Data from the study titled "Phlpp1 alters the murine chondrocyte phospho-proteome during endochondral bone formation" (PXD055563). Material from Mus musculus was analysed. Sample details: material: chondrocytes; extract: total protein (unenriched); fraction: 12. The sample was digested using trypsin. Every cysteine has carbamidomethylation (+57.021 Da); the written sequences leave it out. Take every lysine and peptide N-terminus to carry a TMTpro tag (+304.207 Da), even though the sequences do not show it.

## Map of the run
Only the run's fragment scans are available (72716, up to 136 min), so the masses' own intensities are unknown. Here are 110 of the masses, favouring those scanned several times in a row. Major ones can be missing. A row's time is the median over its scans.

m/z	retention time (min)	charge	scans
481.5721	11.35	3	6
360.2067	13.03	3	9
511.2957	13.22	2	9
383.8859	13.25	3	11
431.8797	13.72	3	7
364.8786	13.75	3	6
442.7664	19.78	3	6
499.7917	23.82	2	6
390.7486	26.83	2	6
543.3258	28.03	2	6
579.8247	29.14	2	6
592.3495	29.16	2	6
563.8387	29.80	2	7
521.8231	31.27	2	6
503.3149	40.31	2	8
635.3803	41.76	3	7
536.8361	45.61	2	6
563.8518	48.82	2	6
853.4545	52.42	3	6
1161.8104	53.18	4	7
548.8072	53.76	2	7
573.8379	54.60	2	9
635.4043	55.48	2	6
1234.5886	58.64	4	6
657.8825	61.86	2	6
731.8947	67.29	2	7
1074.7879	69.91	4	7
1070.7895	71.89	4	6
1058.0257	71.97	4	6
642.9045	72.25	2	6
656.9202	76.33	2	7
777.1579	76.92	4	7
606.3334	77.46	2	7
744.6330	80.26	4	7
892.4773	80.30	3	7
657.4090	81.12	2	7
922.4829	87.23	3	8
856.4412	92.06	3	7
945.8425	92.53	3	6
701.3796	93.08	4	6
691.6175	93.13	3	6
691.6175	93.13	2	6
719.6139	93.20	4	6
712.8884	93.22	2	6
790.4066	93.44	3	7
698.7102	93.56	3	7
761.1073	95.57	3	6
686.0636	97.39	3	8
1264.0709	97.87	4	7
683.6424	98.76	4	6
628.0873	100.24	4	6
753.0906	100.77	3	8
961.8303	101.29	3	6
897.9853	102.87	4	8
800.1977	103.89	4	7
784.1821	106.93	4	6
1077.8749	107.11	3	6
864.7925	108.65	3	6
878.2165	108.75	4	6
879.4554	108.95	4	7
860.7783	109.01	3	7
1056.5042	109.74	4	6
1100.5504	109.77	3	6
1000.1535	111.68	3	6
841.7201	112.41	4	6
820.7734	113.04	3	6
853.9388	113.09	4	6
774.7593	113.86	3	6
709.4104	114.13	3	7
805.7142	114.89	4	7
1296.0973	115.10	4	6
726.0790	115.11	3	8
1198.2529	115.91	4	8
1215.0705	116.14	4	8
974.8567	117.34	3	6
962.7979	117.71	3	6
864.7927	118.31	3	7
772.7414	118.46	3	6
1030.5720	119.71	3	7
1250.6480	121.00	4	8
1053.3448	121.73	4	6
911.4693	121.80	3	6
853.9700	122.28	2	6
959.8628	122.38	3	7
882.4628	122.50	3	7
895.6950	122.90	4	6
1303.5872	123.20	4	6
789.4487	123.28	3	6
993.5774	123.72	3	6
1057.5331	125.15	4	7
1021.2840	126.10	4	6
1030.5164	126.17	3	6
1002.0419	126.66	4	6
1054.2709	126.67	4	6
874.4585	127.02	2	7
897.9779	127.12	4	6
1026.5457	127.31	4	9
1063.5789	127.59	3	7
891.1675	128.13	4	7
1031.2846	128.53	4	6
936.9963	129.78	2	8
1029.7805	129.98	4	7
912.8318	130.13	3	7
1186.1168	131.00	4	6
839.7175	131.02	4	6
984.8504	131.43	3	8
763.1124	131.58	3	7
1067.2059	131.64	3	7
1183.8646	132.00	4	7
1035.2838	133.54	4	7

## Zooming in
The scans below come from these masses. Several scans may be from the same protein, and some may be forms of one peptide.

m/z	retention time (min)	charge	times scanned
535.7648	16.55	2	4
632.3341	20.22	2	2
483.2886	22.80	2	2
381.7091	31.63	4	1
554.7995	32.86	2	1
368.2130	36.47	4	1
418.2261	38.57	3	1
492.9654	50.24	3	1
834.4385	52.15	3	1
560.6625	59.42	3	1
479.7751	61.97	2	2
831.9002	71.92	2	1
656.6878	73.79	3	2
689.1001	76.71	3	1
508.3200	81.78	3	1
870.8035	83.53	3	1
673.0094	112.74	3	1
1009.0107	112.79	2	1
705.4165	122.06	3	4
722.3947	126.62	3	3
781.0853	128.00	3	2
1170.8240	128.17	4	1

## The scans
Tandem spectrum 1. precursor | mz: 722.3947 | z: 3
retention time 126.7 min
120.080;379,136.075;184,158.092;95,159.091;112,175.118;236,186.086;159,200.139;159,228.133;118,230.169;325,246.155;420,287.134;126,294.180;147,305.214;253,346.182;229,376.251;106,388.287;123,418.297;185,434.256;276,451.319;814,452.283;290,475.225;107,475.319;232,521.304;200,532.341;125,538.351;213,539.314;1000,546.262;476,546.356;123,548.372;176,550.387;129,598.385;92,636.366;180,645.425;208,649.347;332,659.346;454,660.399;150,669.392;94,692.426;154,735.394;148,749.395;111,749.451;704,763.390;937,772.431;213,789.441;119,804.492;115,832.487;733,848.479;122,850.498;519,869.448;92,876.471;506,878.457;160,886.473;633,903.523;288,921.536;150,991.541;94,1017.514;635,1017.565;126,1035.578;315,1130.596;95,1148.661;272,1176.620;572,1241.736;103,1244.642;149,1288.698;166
Fragment annotation:
120.08 → F immonium
158.09 → y1-NH3+
175.12 → y1+
186.09 → int. AN
200.14 → int. NL-CO
228.13 → int. NL
287.13 → int. TAN
305.21 → whole tag
346.18 → y3+
452.28 → b1+
475.23 → y4+
521.30 → b2-H2O+
539.31 → b2+
546.26 → y5+
636.37 → b3+
659.35 → y6+
749.45 → b4+
772.43 → y7+
832.49 → b5-H2O+
850.50 → b5+
869.45 → y8-NH3+
886.47 → y8+
903.52 → b6-H2O+
921.54 → b6+
1017.51 → y9+
1017.57 → b7-H2O+
1035.58 → b7+
1130.60 → y10+
1148.66 → b8+
1244.64 → y11+
Plausible peptides:
#1 FSPLTANLMNLLAENGR [0.99]
Protein: ATP synthase peripheral stalk subunit OSCP, mitochondrial (Atp5po, Q9DB20)

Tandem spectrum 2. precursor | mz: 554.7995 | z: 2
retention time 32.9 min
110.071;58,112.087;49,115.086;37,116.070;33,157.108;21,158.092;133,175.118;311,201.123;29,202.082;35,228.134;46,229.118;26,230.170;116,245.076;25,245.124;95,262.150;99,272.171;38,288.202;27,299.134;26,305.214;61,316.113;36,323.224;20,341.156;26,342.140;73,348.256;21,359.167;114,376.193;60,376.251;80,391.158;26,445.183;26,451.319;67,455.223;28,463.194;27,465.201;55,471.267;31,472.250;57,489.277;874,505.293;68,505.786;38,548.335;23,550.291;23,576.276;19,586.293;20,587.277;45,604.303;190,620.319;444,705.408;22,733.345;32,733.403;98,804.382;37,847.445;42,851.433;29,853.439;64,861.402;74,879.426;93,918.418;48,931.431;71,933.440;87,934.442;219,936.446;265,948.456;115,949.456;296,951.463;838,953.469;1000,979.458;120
Fragment annotation:
112.09 → R-NH3 immonium
157.11 → y1-H2O+
158.09 → y1-NH3+
175.12 → y1+
245.12 → y2-NH3+
262.15 → y2+
305.21 → whole tag
348.26 → a1+
359.17 → y3-NH3+
376.19 → y3+
376.25 → b1+
471.27 → y4-H2O+
472.25 → y4-NH3+
489.28 → y4+
505.29 → b2+
586.29 → y5-H2O+
587.28 → y5-NH3+
604.30 → y5+
620.32 → b3+
705.41 → a4+
733.35 → y6+
733.40 → b4+
847.45 → b5+
Plausible peptides:
#1 AEDLNSR [0.99]
Protein: Transmembrane emp24 domain-containing protein 3 (Tmed3, Q78IS1)

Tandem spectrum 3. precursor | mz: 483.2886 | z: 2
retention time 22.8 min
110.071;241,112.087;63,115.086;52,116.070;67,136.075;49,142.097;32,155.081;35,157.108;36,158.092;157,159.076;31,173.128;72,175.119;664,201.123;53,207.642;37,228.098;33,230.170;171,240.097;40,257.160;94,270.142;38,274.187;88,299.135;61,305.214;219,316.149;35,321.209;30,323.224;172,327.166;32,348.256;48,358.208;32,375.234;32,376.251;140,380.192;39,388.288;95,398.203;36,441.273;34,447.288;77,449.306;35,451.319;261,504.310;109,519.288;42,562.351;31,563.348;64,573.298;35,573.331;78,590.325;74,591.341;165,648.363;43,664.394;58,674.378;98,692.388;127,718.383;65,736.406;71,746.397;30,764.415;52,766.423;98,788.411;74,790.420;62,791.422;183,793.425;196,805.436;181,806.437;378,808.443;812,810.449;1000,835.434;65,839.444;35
Fragment annotation:
112.09 → R-NH3 immonium
157.11 → y1-H2O+
158.09 → y1-NH3+
175.12 → y1+
257.16 → y2-NH3+
274.19 → y2+
305.21 → whole tag
348.26 → a1+
358.21 → y3-NH3+
375.23 → y3+
376.25 → b1+
447.29 → b2+
504.31 → b3+
519.29 → y5+
563.35 → a4+
573.30 → y6-NH3+
573.33 → b4-H2O+
590.33 → y6+
591.34 → b4+
664.39 → a5+
674.38 → b5-H2O+
692.39 → b5+
Plausible peptides:
#1 AAGSTVR [0.99]
Protein: Protein transport protein Sec61 subunit beta (Sec61b, Q9CQS8)

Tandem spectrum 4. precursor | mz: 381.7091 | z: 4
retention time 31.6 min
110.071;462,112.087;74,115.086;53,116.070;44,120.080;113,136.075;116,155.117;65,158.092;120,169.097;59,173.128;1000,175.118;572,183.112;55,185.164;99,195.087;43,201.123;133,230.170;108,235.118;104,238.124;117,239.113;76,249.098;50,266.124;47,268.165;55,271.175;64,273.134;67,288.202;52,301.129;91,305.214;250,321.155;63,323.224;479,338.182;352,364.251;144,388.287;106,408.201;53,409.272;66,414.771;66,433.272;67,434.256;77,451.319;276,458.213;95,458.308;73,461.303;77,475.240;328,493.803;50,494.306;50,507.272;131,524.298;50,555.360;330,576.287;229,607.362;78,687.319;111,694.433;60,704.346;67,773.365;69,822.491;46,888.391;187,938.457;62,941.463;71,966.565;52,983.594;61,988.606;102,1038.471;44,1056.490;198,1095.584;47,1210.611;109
Fragment annotation:
110.07 → H immonium
112.09 → R-NH3 immonium
136.08 → Y immonium
158.09 → y1-NH3+
175.12 → y1+
238.12 → y3++
305.21 → whole tag
321.16 → y2-NH3+
338.18 → y2+
458.21 → y3-NH3+
475.24 → y3+
576.29 → y4+
687.32 → y5-NH3+
704.35 → y5+
773.37 → y6-H2O+
888.39 → y7-H2O+
Plausible peptides:
#1 TVIDSQTHYR [0.99]
Protein: Transmembrane emp24 domain-containing protein 3 (Tmed3, Q78IS1)

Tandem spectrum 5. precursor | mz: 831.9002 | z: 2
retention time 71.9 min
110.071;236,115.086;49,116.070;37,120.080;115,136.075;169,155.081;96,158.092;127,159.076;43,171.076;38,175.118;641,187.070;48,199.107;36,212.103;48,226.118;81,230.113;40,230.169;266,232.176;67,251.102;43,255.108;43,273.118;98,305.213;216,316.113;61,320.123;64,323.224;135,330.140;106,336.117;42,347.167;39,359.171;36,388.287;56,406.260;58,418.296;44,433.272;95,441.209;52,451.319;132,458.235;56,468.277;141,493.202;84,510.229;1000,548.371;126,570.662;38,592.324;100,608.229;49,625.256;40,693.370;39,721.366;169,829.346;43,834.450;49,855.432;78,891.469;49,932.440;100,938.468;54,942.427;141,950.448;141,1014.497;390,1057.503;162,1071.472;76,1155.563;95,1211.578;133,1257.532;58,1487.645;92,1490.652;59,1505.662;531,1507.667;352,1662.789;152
Fragment annotation:
120.08 → F immonium
136.08 → Y immonium
158.09 → y1-NH3+
175.12 → y1+
273.12 → y2-NH3+
305.21 → whole tag
316.11 → int. GEE
320.12 → int. GFD
330.14 → y3-NH3+
336.12 → int. DYG
347.17 → y3+
406.26 → b1+
493.20 → y4-NH3+
510.23 → y4+
592.32 → b3+
608.23 → y5-NH3+
625.26 → y5+
693.37 → a4+
721.37 → b4+
829.35 → y7+
834.45 → b5+
891.47 → b6+
942.43 → y8+
1071.47 → y9+
1257.53 → y11+
1662.79 → parent+
Plausible peptides:
#1 TGEELGFDYGDR [0.99]
Protein: Histone-lysine N-methyltransferase EHMT2 (Ehmt2, Q9Z148)

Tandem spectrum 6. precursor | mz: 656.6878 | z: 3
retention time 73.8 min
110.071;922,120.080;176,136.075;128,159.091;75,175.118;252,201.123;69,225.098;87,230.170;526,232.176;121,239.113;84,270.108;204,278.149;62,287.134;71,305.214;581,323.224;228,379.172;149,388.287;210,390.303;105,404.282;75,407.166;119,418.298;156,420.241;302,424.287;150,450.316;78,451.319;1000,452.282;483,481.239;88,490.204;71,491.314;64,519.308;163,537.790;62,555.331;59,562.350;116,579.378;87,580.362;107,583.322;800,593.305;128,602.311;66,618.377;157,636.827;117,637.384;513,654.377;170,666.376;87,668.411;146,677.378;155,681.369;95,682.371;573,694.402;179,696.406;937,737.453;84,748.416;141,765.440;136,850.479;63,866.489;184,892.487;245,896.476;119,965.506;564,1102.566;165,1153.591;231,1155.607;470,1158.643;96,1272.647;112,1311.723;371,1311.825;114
Fragment annotation:
110.07 → H immonium
120.08 → F immonium
239.11 → int. HT
270.11 → int. PGD
287.13 → int. TQG
305.21 → whole tag
407.17 → int. PGDH
424.29 → a1+
451.32 → y1+
452.28 → b1+
555.33 → a2+
562.35 → y2-H2O+
580.36 → y2+
583.32 → b2+
593.31 → b8-H2O++
602.31 → b8++
636.83 → y9++
637.38 → y3+
668.41 → a3+
696.41 → b3+
748.42 → y4-NH3+
765.44 → y4+
850.48 → b5+
866.49 → y5+
965.51 → b6+
1102.57 → b7+
1272.65 → y9+
Plausible peptides:
#1 FMLPGDHTQGEK [0.99]
Protein: Metalloreductase STEAP3 (Steap3, Q8CI59)

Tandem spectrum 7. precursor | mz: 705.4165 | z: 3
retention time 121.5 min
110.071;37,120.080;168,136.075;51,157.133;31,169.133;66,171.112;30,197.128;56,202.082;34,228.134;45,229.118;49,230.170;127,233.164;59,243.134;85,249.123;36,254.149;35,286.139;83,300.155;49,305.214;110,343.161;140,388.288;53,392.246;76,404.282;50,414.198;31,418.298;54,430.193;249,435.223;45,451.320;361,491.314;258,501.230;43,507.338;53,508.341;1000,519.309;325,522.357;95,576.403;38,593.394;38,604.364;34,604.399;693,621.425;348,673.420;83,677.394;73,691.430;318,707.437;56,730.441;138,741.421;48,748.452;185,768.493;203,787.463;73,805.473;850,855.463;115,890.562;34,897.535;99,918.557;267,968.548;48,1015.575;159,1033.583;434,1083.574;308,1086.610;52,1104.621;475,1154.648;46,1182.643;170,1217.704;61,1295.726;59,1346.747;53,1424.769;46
Fragment annotation:
120.08 → F immonium
171.11 → int. GL
202.08 → int. SGG
228.13 → int. GGL
229.12 → int. LD
243.13 → int. LE
286.14 → int. GLD
300.16 → int. LDA
305.21 → whole tag
343.16 → int. GGLD
392.25 → b1+
451.32 → y1+
491.31 → b2+
508.34 → y2+
576.40 → a3+
604.40 → b3+
621.43 → y3+
673.42 → b4-H2O+
691.43 → b4+
730.44 → b5-H2O+
748.45 → b5+
768.49 → y4+
787.46 → b6-H2O+
805.47 → b6+
890.56 → a7+
897.54 → y5+
918.56 → b7+
1015.58 → b8-H2O+
1033.58 → b8+
1086.61 → b9-H2O+
1104.62 → b9+
1217.70 → b10+
1346.75 → b11+
Plausible peptides:
#1 SVISGGLDALEFIGK [0.99]
Protein: Protein FAM114A2 (Fam114a2, Q8VE88)

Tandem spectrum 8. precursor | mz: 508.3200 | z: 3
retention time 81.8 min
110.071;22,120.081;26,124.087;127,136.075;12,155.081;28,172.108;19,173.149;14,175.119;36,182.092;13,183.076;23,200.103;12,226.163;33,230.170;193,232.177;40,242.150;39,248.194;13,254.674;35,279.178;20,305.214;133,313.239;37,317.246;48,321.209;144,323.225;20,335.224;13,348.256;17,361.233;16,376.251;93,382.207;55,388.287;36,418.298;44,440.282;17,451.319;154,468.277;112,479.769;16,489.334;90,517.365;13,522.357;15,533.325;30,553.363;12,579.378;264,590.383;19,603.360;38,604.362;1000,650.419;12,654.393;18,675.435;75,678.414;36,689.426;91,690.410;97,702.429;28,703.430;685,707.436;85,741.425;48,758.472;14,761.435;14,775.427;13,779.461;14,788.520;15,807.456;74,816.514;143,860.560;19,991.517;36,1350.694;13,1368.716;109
Fragment annotation:
172.11 → int. QA-CO
200.10 → int. QA
226.16 → y1++
242.15 → int. IQ
254.67 → y2++
305.21 → whole tag
348.26 → a1+
376.25 → b1+
451.32 → y1+
489.33 → b2+
579.38 → y3+
604.36 → b3+
675.44 → a4+
689.43 → y4-H2O+
690.41 → y4-NH3+
703.43 → b4+
707.44 → y4+
788.52 → a5+
816.51 → b5+
Plausible peptides:
#1 ALDVIQAGK [0.99]
Protein: DnaJ homolog subfamily C member 8 (Dnajc8, Q6NZB0)

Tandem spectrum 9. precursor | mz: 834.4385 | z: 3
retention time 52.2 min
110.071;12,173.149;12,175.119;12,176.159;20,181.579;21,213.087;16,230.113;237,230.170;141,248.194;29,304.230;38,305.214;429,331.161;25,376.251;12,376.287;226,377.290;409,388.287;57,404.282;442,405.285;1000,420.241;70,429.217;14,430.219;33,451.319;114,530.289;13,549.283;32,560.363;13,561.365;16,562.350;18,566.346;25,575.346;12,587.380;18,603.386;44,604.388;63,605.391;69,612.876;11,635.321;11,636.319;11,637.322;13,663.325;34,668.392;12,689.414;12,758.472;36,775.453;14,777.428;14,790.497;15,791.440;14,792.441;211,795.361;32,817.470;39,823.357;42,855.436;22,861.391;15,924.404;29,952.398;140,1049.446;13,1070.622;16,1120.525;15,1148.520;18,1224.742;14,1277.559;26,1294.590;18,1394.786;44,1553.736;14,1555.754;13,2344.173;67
Fragment annotation:
305.21 → whole tag
420.24 → b1+
451.32 → y1+
549.28 → b2+
566.35 → y2+
612.88 → y5++
663.33 → b3+
668.39 → y6-H2O++
775.45 → y8++
792.44 → y4+
795.36 → a4+
823.36 → b4+
855.44 → b9++
924.40 → a5+
952.40 → b5+
1049.45 → b6+
1120.53 → a7+
1148.52 → b7+
1224.74 → y5+
1277.56 → b8+
Plausible peptides:
#1 DENCEPVEKPEDK [0.99]
Protein: Protein FAM114A2 (Fam114a2, Q8VE88)

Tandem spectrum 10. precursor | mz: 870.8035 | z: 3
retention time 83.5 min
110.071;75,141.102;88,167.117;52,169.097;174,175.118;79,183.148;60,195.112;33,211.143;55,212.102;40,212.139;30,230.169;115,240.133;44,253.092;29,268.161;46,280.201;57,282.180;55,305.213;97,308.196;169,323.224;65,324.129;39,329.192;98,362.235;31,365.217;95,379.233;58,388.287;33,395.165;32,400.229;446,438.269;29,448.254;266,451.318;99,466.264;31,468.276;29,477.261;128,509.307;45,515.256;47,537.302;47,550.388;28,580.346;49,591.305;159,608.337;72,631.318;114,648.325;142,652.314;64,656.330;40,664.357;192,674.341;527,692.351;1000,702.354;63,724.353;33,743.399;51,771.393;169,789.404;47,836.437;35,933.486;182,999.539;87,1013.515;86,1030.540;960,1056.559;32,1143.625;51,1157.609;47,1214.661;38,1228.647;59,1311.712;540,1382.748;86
Fragment annotation:
110.07 → H immonium
141.10 → int. AP-CO
167.12 → int. PP-CO
169.10 → int. AP
175.12 → y1+
183.15 → int. PI-CO
195.11 → int. PP
211.14 → int. PI
240.13 → int. AAP
253.09 → int. HD
282.18 → int. PAL
305.21 → whole tag
308.20 → int. PPI
324.13 → int. AHD
329.19 → y3+
362.24 → b1+
365.22 → int. PPIG
379.23 → int. PALP
395.17 → int. AHDA
400.23 → y4+
466.26 → int. PPIGT
477.26 → b2+
515.26 → y5+
537.30 → int. PPIGTA
591.31 → b4+
631.32 → int. PPLAHD
652.31 → y6+
664.36 → a5+
674.34 → b5-H2O+
692.35 → b5+
771.39 → b6-H2O+
789.40 → b6+
836.44 → y8+
933.49 → y9+
999.54 → b8+
1013.52 → y10-NH3+
1030.54 → y10+
1056.56 → b9+
1143.63 → y11+
1157.61 → b10+
1214.66 → y12+
1228.65 → b11+
1311.71 → y13+
1382.75 → y14+
Plausible peptides:
#1 GDGGTPPIGTAAPALPPLAHDAPGR [0.99]
Protein: Histone-lysine N-methyltransferase EHMT2 (Ehmt2, Q9Z148)

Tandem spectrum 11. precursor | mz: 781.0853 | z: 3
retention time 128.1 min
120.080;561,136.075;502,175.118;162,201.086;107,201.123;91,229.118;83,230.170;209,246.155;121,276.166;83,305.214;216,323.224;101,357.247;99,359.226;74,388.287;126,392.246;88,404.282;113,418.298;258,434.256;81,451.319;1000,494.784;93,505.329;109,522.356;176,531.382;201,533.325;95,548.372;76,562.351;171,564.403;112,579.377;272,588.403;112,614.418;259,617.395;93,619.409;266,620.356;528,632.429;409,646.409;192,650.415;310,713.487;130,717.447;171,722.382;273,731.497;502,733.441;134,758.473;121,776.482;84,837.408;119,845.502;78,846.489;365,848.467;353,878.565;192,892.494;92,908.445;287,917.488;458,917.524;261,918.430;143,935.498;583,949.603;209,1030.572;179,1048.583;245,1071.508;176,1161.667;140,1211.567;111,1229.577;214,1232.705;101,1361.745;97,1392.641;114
Fragment annotation:
120.08 → F immonium
136.08 → Y immonium
175.12 → y1+
246.16 → y2+
305.21 → whole tag
418.30 → b1+
531.38 → b2+
614.42 → b3-H2O+
632.43 → b3+
713.49 → b4-H2O+
722.38 → y6+
731.50 → b4+
837.41 → y7+
878.57 → b5+
908.45 → y8+
949.60 → b6+
1071.51 → y9+
1211.57 → y11-H2O+
1229.58 → y11+
1392.64 → y12+
Plausible peptides:
#1 LLTVFAYGTYADYLAEAR [0.99]
Protein: COP9 signalosome complex subunit 7a (Cops7a, Q9CZ04)

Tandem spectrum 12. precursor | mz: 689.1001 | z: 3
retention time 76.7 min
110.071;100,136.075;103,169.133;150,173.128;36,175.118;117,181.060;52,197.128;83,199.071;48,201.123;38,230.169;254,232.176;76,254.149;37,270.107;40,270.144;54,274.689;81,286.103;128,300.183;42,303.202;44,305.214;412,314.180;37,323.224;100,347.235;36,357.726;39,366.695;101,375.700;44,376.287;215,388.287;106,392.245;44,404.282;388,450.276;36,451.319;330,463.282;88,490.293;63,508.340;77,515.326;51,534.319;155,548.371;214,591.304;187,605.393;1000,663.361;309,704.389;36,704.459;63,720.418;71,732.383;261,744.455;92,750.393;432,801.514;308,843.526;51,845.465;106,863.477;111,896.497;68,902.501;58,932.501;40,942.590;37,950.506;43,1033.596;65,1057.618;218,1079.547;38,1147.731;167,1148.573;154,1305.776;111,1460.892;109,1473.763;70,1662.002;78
Fragment annotation:
270.11 → int. DPG
303.20 → y3++
305.21 → whole tag
376.29 → a1+
404.28 → b1+
451.32 → y1+
508.34 → y2+
605.39 → y3+
720.42 → y4+
744.46 → int. PVKD
843.53 → int. PVKDV
942.59 → int. PVKDVV
1147.73 → b5+
1460.89 → b8+
1662.00 → y10+
Plausible peptides:
#1 VPVKDVVDPGK [0.99]
Protein: Filamin-C (Flnc, Q8VHX6)
Probably co-isolated: SAAESISESVPVGPK, 3+, precursor 689.39. Ions: b2+ 463.28, b3+ 534.32, y2+ 548.37, b4+ 663.36, y4+ 704.46, b5+ 750.39, y5+ 801.51, b6+ 863.48, b7+ 950.51, b8+ 1079.55

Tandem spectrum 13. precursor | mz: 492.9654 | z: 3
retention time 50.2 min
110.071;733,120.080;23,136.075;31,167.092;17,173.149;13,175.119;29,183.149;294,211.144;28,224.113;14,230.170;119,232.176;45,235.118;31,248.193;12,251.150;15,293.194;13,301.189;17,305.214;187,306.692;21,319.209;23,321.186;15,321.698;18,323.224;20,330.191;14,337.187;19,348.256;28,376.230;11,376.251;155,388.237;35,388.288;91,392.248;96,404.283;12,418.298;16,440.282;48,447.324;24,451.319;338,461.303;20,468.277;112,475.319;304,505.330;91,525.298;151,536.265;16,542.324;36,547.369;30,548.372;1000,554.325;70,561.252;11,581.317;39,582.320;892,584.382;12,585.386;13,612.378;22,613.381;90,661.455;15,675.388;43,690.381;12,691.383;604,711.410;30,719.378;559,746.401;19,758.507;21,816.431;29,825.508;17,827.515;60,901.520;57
Fragment annotation:
110.07 → H immonium
136.08 → Y immonium
183.15 → int. PI-CO
211.14 → int. PI
235.12 → int. HP
305.21 → whole tag
440.28 → a1+
451.32 → y1+
468.28 → b1+
525.30 → b2+
548.37 → y2+
554.33 → a3+
582.32 → b3+
661.46 → y3+
691.38 → a4+
719.38 → b4+
758.51 → y4+
816.43 → b5+
Plausible peptides:
#1 YGGHPIPK [0.99]
Protein: Filamin-C (Flnc, Q8VHX6)

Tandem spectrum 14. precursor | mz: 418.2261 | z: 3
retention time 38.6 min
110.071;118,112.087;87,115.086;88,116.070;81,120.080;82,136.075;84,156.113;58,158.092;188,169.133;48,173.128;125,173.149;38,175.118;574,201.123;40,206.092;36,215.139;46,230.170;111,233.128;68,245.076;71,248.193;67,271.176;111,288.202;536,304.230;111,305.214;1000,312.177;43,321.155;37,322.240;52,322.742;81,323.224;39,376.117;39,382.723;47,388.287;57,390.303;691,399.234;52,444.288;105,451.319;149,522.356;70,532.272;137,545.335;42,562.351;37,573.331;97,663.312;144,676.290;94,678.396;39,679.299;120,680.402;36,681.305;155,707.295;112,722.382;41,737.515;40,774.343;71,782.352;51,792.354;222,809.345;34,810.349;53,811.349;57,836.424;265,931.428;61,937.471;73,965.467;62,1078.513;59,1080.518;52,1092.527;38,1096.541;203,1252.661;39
Fragment annotation:
112.09 → R-NH3 immonium
158.09 → y1-NH3+
175.12 → y1+
271.18 → y2-NH3+
288.20 → y2+
305.21 → whole tag
376.12 → int. EMD
399.23 → y3-H2O+
532.27 → y4+
573.33 → b2-NH3+
663.31 → y5+
774.34 → y6-H2O+
792.35 → y6+
836.42 → b4+
937.47 → a5+
965.47 → b5+
1252.66 → parent+
Plausible peptides:
#1 REMDELR [0.99]
Protein: Coiled-coil domain-containing protein 25 (Ccdc25, Q78PG9)

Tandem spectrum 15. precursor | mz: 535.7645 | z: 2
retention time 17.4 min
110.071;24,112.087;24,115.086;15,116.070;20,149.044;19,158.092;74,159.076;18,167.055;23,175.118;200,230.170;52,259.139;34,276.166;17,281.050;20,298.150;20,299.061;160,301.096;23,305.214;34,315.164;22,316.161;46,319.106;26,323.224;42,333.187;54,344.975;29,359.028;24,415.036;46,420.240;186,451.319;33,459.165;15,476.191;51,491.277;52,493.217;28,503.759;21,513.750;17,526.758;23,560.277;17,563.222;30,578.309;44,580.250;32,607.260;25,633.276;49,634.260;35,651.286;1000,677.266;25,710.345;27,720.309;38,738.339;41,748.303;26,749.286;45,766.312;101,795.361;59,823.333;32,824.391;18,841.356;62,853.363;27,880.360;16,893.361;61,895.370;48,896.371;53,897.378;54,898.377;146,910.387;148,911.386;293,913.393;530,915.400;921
Fragment annotation:
112.09 → R-NH3 immonium
158.09 → y1-NH3+
175.12 → y1+
259.14 → y2-NH3+
276.17 → y2+
301.10 → int. ASC-H2O
305.21 → whole tag
316.16 → y3-NH3+
319.11 → int. ASC
333.19 → y3+
420.24 → b1+
476.19 → y4-NH3+
491.28 → b2+
493.22 → y4+
526.76 → parent-H2O++
563.22 → y5-NH3+
578.31 → b3+
580.25 → y5+
633.28 → y6-H2O+
634.26 → y6-NH3+
651.29 → y6+
710.35 → a4+
738.34 → b4+
795.36 → b5+
Plausible peptides:
#1 N[+0.9840]ASCGTR [0.99]
Protein: Protein transport protein Sec61 subunit beta (Sec61b, Q9CQS8)

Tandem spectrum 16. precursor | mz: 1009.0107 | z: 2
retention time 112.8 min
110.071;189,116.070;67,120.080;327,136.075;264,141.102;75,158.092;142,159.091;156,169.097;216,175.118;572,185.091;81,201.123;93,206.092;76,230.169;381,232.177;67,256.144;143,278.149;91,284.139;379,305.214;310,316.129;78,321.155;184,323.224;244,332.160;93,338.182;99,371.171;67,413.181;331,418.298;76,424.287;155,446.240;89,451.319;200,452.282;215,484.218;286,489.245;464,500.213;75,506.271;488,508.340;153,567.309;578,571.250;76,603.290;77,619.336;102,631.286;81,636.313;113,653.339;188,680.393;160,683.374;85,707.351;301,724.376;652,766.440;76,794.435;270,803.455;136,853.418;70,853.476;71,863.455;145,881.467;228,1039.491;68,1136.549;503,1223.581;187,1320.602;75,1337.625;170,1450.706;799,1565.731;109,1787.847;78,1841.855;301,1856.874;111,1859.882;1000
Fragment annotation:
120.08 → F immonium
136.08 → Y immonium
141.10 → int. PA-CO
158.09 → y1-NH3+
159.09 → W immonium
169.10 → int. PA
175.12 → y1+
185.09 → int. SP
256.14 → int. PW-CO
284.14 → int. PW
305.21 → whole tag
316.13 → int. WE
321.16 → y2-NH3+
332.16 → int. PAY
338.18 → y2+
371.17 → int. SPW
413.18 → int. PWE
424.29 → a1+
452.28 → b1+
484.22 → int. PWEA
489.25 → y4-NH3+
500.21 → int. SPWE
506.27 → y4+
567.31 → b2+
603.29 → y10-H2O++
631.29 → int. PWEAF
636.31 → y5-NH3+
653.34 → y5+
680.39 → b3+
707.35 → y6-NH3+
724.38 → y6+
766.44 → a4+
794.44 → b4+
853.42 → y7+
853.48 → a5+
863.46 → b5-H2O+
881.47 → b5+
1039.49 → y8+
1136.55 → y9+
1223.58 → y10+
1320.60 → y11-NH3+
1337.63 → y11+
1450.71 → y12+
1565.73 → y13+
Plausible peptides:
#1 FDLNSPWEAFPAYR [0.99]
Protein: NADH dehydrogenase [ubiquinone] iron-sulfur protein 3, mitochondrial (Ndufs3, Q9DCT2)

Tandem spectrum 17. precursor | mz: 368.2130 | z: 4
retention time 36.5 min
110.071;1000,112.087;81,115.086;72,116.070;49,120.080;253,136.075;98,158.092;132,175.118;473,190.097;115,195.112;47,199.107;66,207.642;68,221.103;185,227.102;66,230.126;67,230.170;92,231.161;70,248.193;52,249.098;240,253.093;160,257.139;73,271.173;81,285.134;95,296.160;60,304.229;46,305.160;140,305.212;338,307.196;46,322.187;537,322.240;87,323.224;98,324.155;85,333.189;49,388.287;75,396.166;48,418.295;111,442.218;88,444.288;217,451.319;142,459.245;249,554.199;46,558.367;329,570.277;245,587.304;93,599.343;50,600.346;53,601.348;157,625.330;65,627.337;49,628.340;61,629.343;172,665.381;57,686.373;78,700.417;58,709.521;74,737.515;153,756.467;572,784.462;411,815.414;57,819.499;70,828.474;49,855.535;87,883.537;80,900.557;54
Fragment annotation:
110.07 → H immonium
112.09 → R-NH3 immonium
120.08 → F immonium
158.09 → y1-NH3+
175.12 → y1+
195.11 → int. PP
199.11 → int. PE-CO
227.10 → int. PE
230.13 → y3++
231.16 → b1++
257.14 → int. HF-CO
271.17 → b2-NH3++
285.13 → int. HF
305.16 → y2-NH3+
305.21 → whole tag
322.19 → y2+
324.16 → int. PPE
442.22 → y3-NH3+
459.25 → y3+
558.37 → b2+
570.28 → y4-NH3+
587.30 → y4+
686.37 → y5+
756.47 → a4+
784.46 → b4+
815.41 → y6+
855.54 → a5+
883.54 → b5+
Plausible peptides:
#1 RPPEVQHFR [0.99]
Protein: Histone-lysine N-methyltransferase EHMT2 (Ehmt2, Q9Z148)

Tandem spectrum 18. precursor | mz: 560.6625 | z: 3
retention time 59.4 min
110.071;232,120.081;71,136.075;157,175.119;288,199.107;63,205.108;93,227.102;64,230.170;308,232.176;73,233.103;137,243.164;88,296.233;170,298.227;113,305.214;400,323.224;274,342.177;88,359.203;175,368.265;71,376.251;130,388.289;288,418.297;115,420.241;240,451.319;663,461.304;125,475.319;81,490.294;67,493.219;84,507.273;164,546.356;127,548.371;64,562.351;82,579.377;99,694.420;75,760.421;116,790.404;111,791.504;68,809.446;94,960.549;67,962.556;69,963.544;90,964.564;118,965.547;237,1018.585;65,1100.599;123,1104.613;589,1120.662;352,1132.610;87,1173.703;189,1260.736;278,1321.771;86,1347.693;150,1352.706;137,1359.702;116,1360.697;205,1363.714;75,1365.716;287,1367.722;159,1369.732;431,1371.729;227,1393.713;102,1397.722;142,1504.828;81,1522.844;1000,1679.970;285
Fragment annotation:
175.12 → y1+
305.21 → whole tag
342.18 → y3-NH3+
359.20 → y3+
420.24 → b1+
507.27 → b2+
790.40 → b4+
791.50 → y4+
1173.70 → y7+
1260.74 → y8+
1321.77 → b6+
1679.97 → parent+
Plausible peptides:
#1 DSPWVKPSR [0.90]
Protein: Histone-lysine N-methyltransferase EHMT2 (Ehmt2, Q9Z148)

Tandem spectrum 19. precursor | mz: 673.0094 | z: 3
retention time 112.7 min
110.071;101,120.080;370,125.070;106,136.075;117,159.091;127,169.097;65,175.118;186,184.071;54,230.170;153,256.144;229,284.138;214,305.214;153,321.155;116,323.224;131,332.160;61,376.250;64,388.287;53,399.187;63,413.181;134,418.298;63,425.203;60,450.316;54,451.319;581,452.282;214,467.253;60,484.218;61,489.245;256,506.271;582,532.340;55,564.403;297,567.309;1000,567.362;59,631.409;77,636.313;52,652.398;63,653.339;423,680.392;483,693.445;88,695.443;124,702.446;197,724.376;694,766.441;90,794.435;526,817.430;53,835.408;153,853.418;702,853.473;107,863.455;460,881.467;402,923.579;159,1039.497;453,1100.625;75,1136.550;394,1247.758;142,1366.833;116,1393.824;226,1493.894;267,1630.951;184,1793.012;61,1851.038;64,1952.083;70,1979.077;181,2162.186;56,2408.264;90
The same neutral mass as scan 16, in a different charge state and at about the same time. The peaks in common include that scan's b5+, y1+, y4+, y5+, y6+, y7+, y8+ and y9+.
Fragment annotation:
120.08 → F immonium
136.08 → Y immonium
159.09 → W immonium
169.10 → int. PA
175.12 → y1+
256.14 → int. PW-CO
284.14 → int. PW
305.21 → whole tag
321.16 → y2-NH3+
332.16 → int. PAY
413.18 → int. PWE
452.28 → b1+
484.22 → int. PWEA
489.25 → y4-NH3+
506.27 → y4+
567.31 → b2+
636.31 → y5-NH3+
652.40 → a3+
653.34 → y5+
680.39 → b3+
724.38 → y6+
766.44 → a4+
794.44 → b4+
835.41 → y7-H2O+
853.42 → y7+
853.47 → a5+
863.46 → b5-H2O+
881.47 → b5+
1039.50 → y8+
1136.55 → y9+
Plausible peptides:
#1 FDLNSPWEAFPAYR [0.99]
Protein: NADH dehydrogenase [ubiquinone] iron-sulfur protein 3, mitochondrial (Ndufs3, Q9DCT2)

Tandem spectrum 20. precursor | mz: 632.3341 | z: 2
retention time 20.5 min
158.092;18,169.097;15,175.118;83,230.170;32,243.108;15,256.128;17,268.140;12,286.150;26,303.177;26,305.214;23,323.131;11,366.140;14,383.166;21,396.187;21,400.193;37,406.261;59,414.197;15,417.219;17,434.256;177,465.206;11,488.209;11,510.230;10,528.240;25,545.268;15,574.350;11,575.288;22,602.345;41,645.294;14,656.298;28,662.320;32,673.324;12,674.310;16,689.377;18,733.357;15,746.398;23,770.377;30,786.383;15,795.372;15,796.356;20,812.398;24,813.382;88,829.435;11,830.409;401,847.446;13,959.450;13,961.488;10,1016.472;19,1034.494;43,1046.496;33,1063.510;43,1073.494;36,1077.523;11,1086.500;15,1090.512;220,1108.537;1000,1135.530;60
Fragment annotation:
158.09 → y1-NH3+
175.12 → y1+
256.13 → int. PAS
286.15 → y2-NH3+
303.18 → y2+
305.21 → whole tag
400.19 → y3-NH3+
406.26 → a1+
414.20 → int. PASGT
417.22 → y3+
434.26 → b1+
528.24 → int. PASGTN
574.35 → a3+
575.29 → y5+
602.35 → b3+
645.29 → y6-NH3+
662.32 → y6+
689.38 → b4+
733.36 → y7+
746.40 → b5+
812.40 → y8-H2O+
813.38 → y8-NH3+
829.44 → b6-H2O+
830.41 → y8+
847.45 → b6+
961.49 → b7+
Plausible peptides:
#1 EPASGTNQR [0.99]
Protein: COP9 signalosome complex subunit 7a (Cops7a, Q9CZ04)

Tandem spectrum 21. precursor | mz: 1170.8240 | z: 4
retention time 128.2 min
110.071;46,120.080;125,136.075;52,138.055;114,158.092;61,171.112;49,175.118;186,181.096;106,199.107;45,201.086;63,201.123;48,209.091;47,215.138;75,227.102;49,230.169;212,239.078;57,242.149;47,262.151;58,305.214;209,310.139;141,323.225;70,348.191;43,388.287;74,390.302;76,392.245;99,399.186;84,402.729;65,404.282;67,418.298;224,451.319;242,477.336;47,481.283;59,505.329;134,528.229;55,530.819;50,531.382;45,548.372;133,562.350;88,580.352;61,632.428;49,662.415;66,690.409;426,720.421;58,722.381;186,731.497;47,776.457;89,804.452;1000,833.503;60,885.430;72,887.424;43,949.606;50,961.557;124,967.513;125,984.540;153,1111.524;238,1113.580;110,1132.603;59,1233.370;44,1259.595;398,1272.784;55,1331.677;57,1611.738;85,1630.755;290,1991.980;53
Fragment annotation:
120.08 → F immonium
158.09 → y1-NH3+
171.11 → int. LG
175.12 → y1+
181.10 → int. PT-H2O
199.11 → int. PT
201.09 → int. EA
201.12 → int. TV
209.09 → int. PE-H2O
215.14 → int. LT
227.10 → int. PE
242.15 → int. LQ
262.15 → y2+
305.21 → whole tag
392.25 → b1+
399.19 → int. PTEA
477.34 → a2+
505.33 → b2+
528.23 → int. PTEAE
562.35 → b3+
662.42 → a4+
690.41 → b4+
776.46 → a5+
804.45 → b5+
885.43 → y7+
984.54 → b7-H2O+
1111.52 → y9+
1113.58 → b8-H2O+
1331.68 → b10+
1630.76 → y14+
Plausible peptides:
#1 SLGQNPTEAELQGMVNEIDKDGN[+0.9840]GTVDFPEFLTMMSR [0.75]
#2 SLGQNPTEAELQGMVN[+0.9840]EIDKDGNGTVDFPEFLTMMSR [0.10]
Protein: Calmodulin-like protein 3 (Calml3, Q9D6P8)

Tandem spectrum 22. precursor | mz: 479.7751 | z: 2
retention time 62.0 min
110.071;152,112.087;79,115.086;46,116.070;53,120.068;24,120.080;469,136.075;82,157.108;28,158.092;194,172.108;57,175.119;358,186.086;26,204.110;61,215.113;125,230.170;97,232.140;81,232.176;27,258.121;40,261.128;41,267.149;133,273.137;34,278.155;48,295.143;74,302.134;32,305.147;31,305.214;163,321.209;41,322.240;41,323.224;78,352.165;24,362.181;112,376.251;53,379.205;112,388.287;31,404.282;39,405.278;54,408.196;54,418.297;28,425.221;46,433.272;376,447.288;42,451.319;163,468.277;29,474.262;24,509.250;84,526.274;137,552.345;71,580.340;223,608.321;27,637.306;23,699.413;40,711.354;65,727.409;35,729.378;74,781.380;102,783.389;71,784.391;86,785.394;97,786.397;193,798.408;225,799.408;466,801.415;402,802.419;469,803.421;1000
Fragment annotation: no ion series assigned
Plausible peptides: unassigned

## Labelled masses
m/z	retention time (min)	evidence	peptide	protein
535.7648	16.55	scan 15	N[+0.9840]ASCGTR	Sec61b
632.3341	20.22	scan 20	EPASGTNQR	Cops7a
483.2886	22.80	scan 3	AAGSTVR	Sec61b
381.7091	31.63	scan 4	TVIDSQTHYR	Tmed3
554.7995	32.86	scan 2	AEDLNSR	Tmed3
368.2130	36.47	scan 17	RPPEVQHFR	Ehmt2
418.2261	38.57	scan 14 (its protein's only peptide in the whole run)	REMDELR	Ccdc25 (rests on one peptide)
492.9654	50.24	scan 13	YGGHPIPK	Flnc
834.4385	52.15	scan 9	DENCEPVEKPEDK	Fam114a2
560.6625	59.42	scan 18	DSPWVKPSR	Ehmt2
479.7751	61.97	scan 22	no label	-
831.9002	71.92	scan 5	TGEELGFDYGDR	Ehmt2
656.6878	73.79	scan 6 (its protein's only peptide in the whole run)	FMLPGDHTQGEK	Steap3 (rests on one peptide)
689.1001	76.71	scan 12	VPVKDVVDPGK	Flnc
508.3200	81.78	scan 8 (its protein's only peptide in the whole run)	ALDVIQAGK	Dnajc8 (rests on one peptide)
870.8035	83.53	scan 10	GDGGTPPIGTAAPALPPLAHDAPGR	Ehmt2
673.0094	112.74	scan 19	FDLNSPWEAFPAYR	Ndufs3
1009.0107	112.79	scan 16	FDLNSPWEAFPAYR	Ndufs3
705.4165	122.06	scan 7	SVISGGLDALEFIGK	Fam114a2
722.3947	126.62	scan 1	FSPLTANLMNLLAENGR	Atp5po
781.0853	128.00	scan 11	LLTVFAYGTYADYLAEAR	Cops7a
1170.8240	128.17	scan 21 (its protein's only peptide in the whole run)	SLGQNPTEAELQGMVNEIDKDGN[+0.9840]GTVDFPEFLTMMSR (uncertain)	Calml3 (rests on one peptide)

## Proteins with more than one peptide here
- Scans 2 and 4: 2 peptides of Transmembrane emp24 domain-containing protein 3 (Tmed3, Q78IS1). These scans cover residues 157-166 and 176-182 of its 221 residues.
- Scans 3 and 15: 2 peptides of Protein transport protein Sec61 subunit beta (Sec61b, Q9CQS8). These scans cover residues 26-32 and 36-42 of its 96 residues.
- Scans 5, 10, 17 and 18: 4 peptides of Histone-lysine N-methyltransferase EHMT2 (Ehmt2, Q9Z148). These scans cover residues 255-263, 402-410, 604-628 and 1199-1210 of its 1263 residues.
- Scans 7 and 9: 2 peptides of Protein FAM114A2 (Fam114a2, Q8VE88). These scans cover residues 21-33 and 164-178 of its 497 residues.
- Scans 11 and 20: 2 peptides of COP9 signalosome complex subunit 7a (Cops7a, Q9CZ04). These scans cover residues 66-83 and 244-252 of its 275 residues.
- Scans 12 and 13: 2 peptides of Filamin-C (Flnc, Q8VHX6). These scans cover residues 1231-1238 and 1436-1446 of its 2726 residues.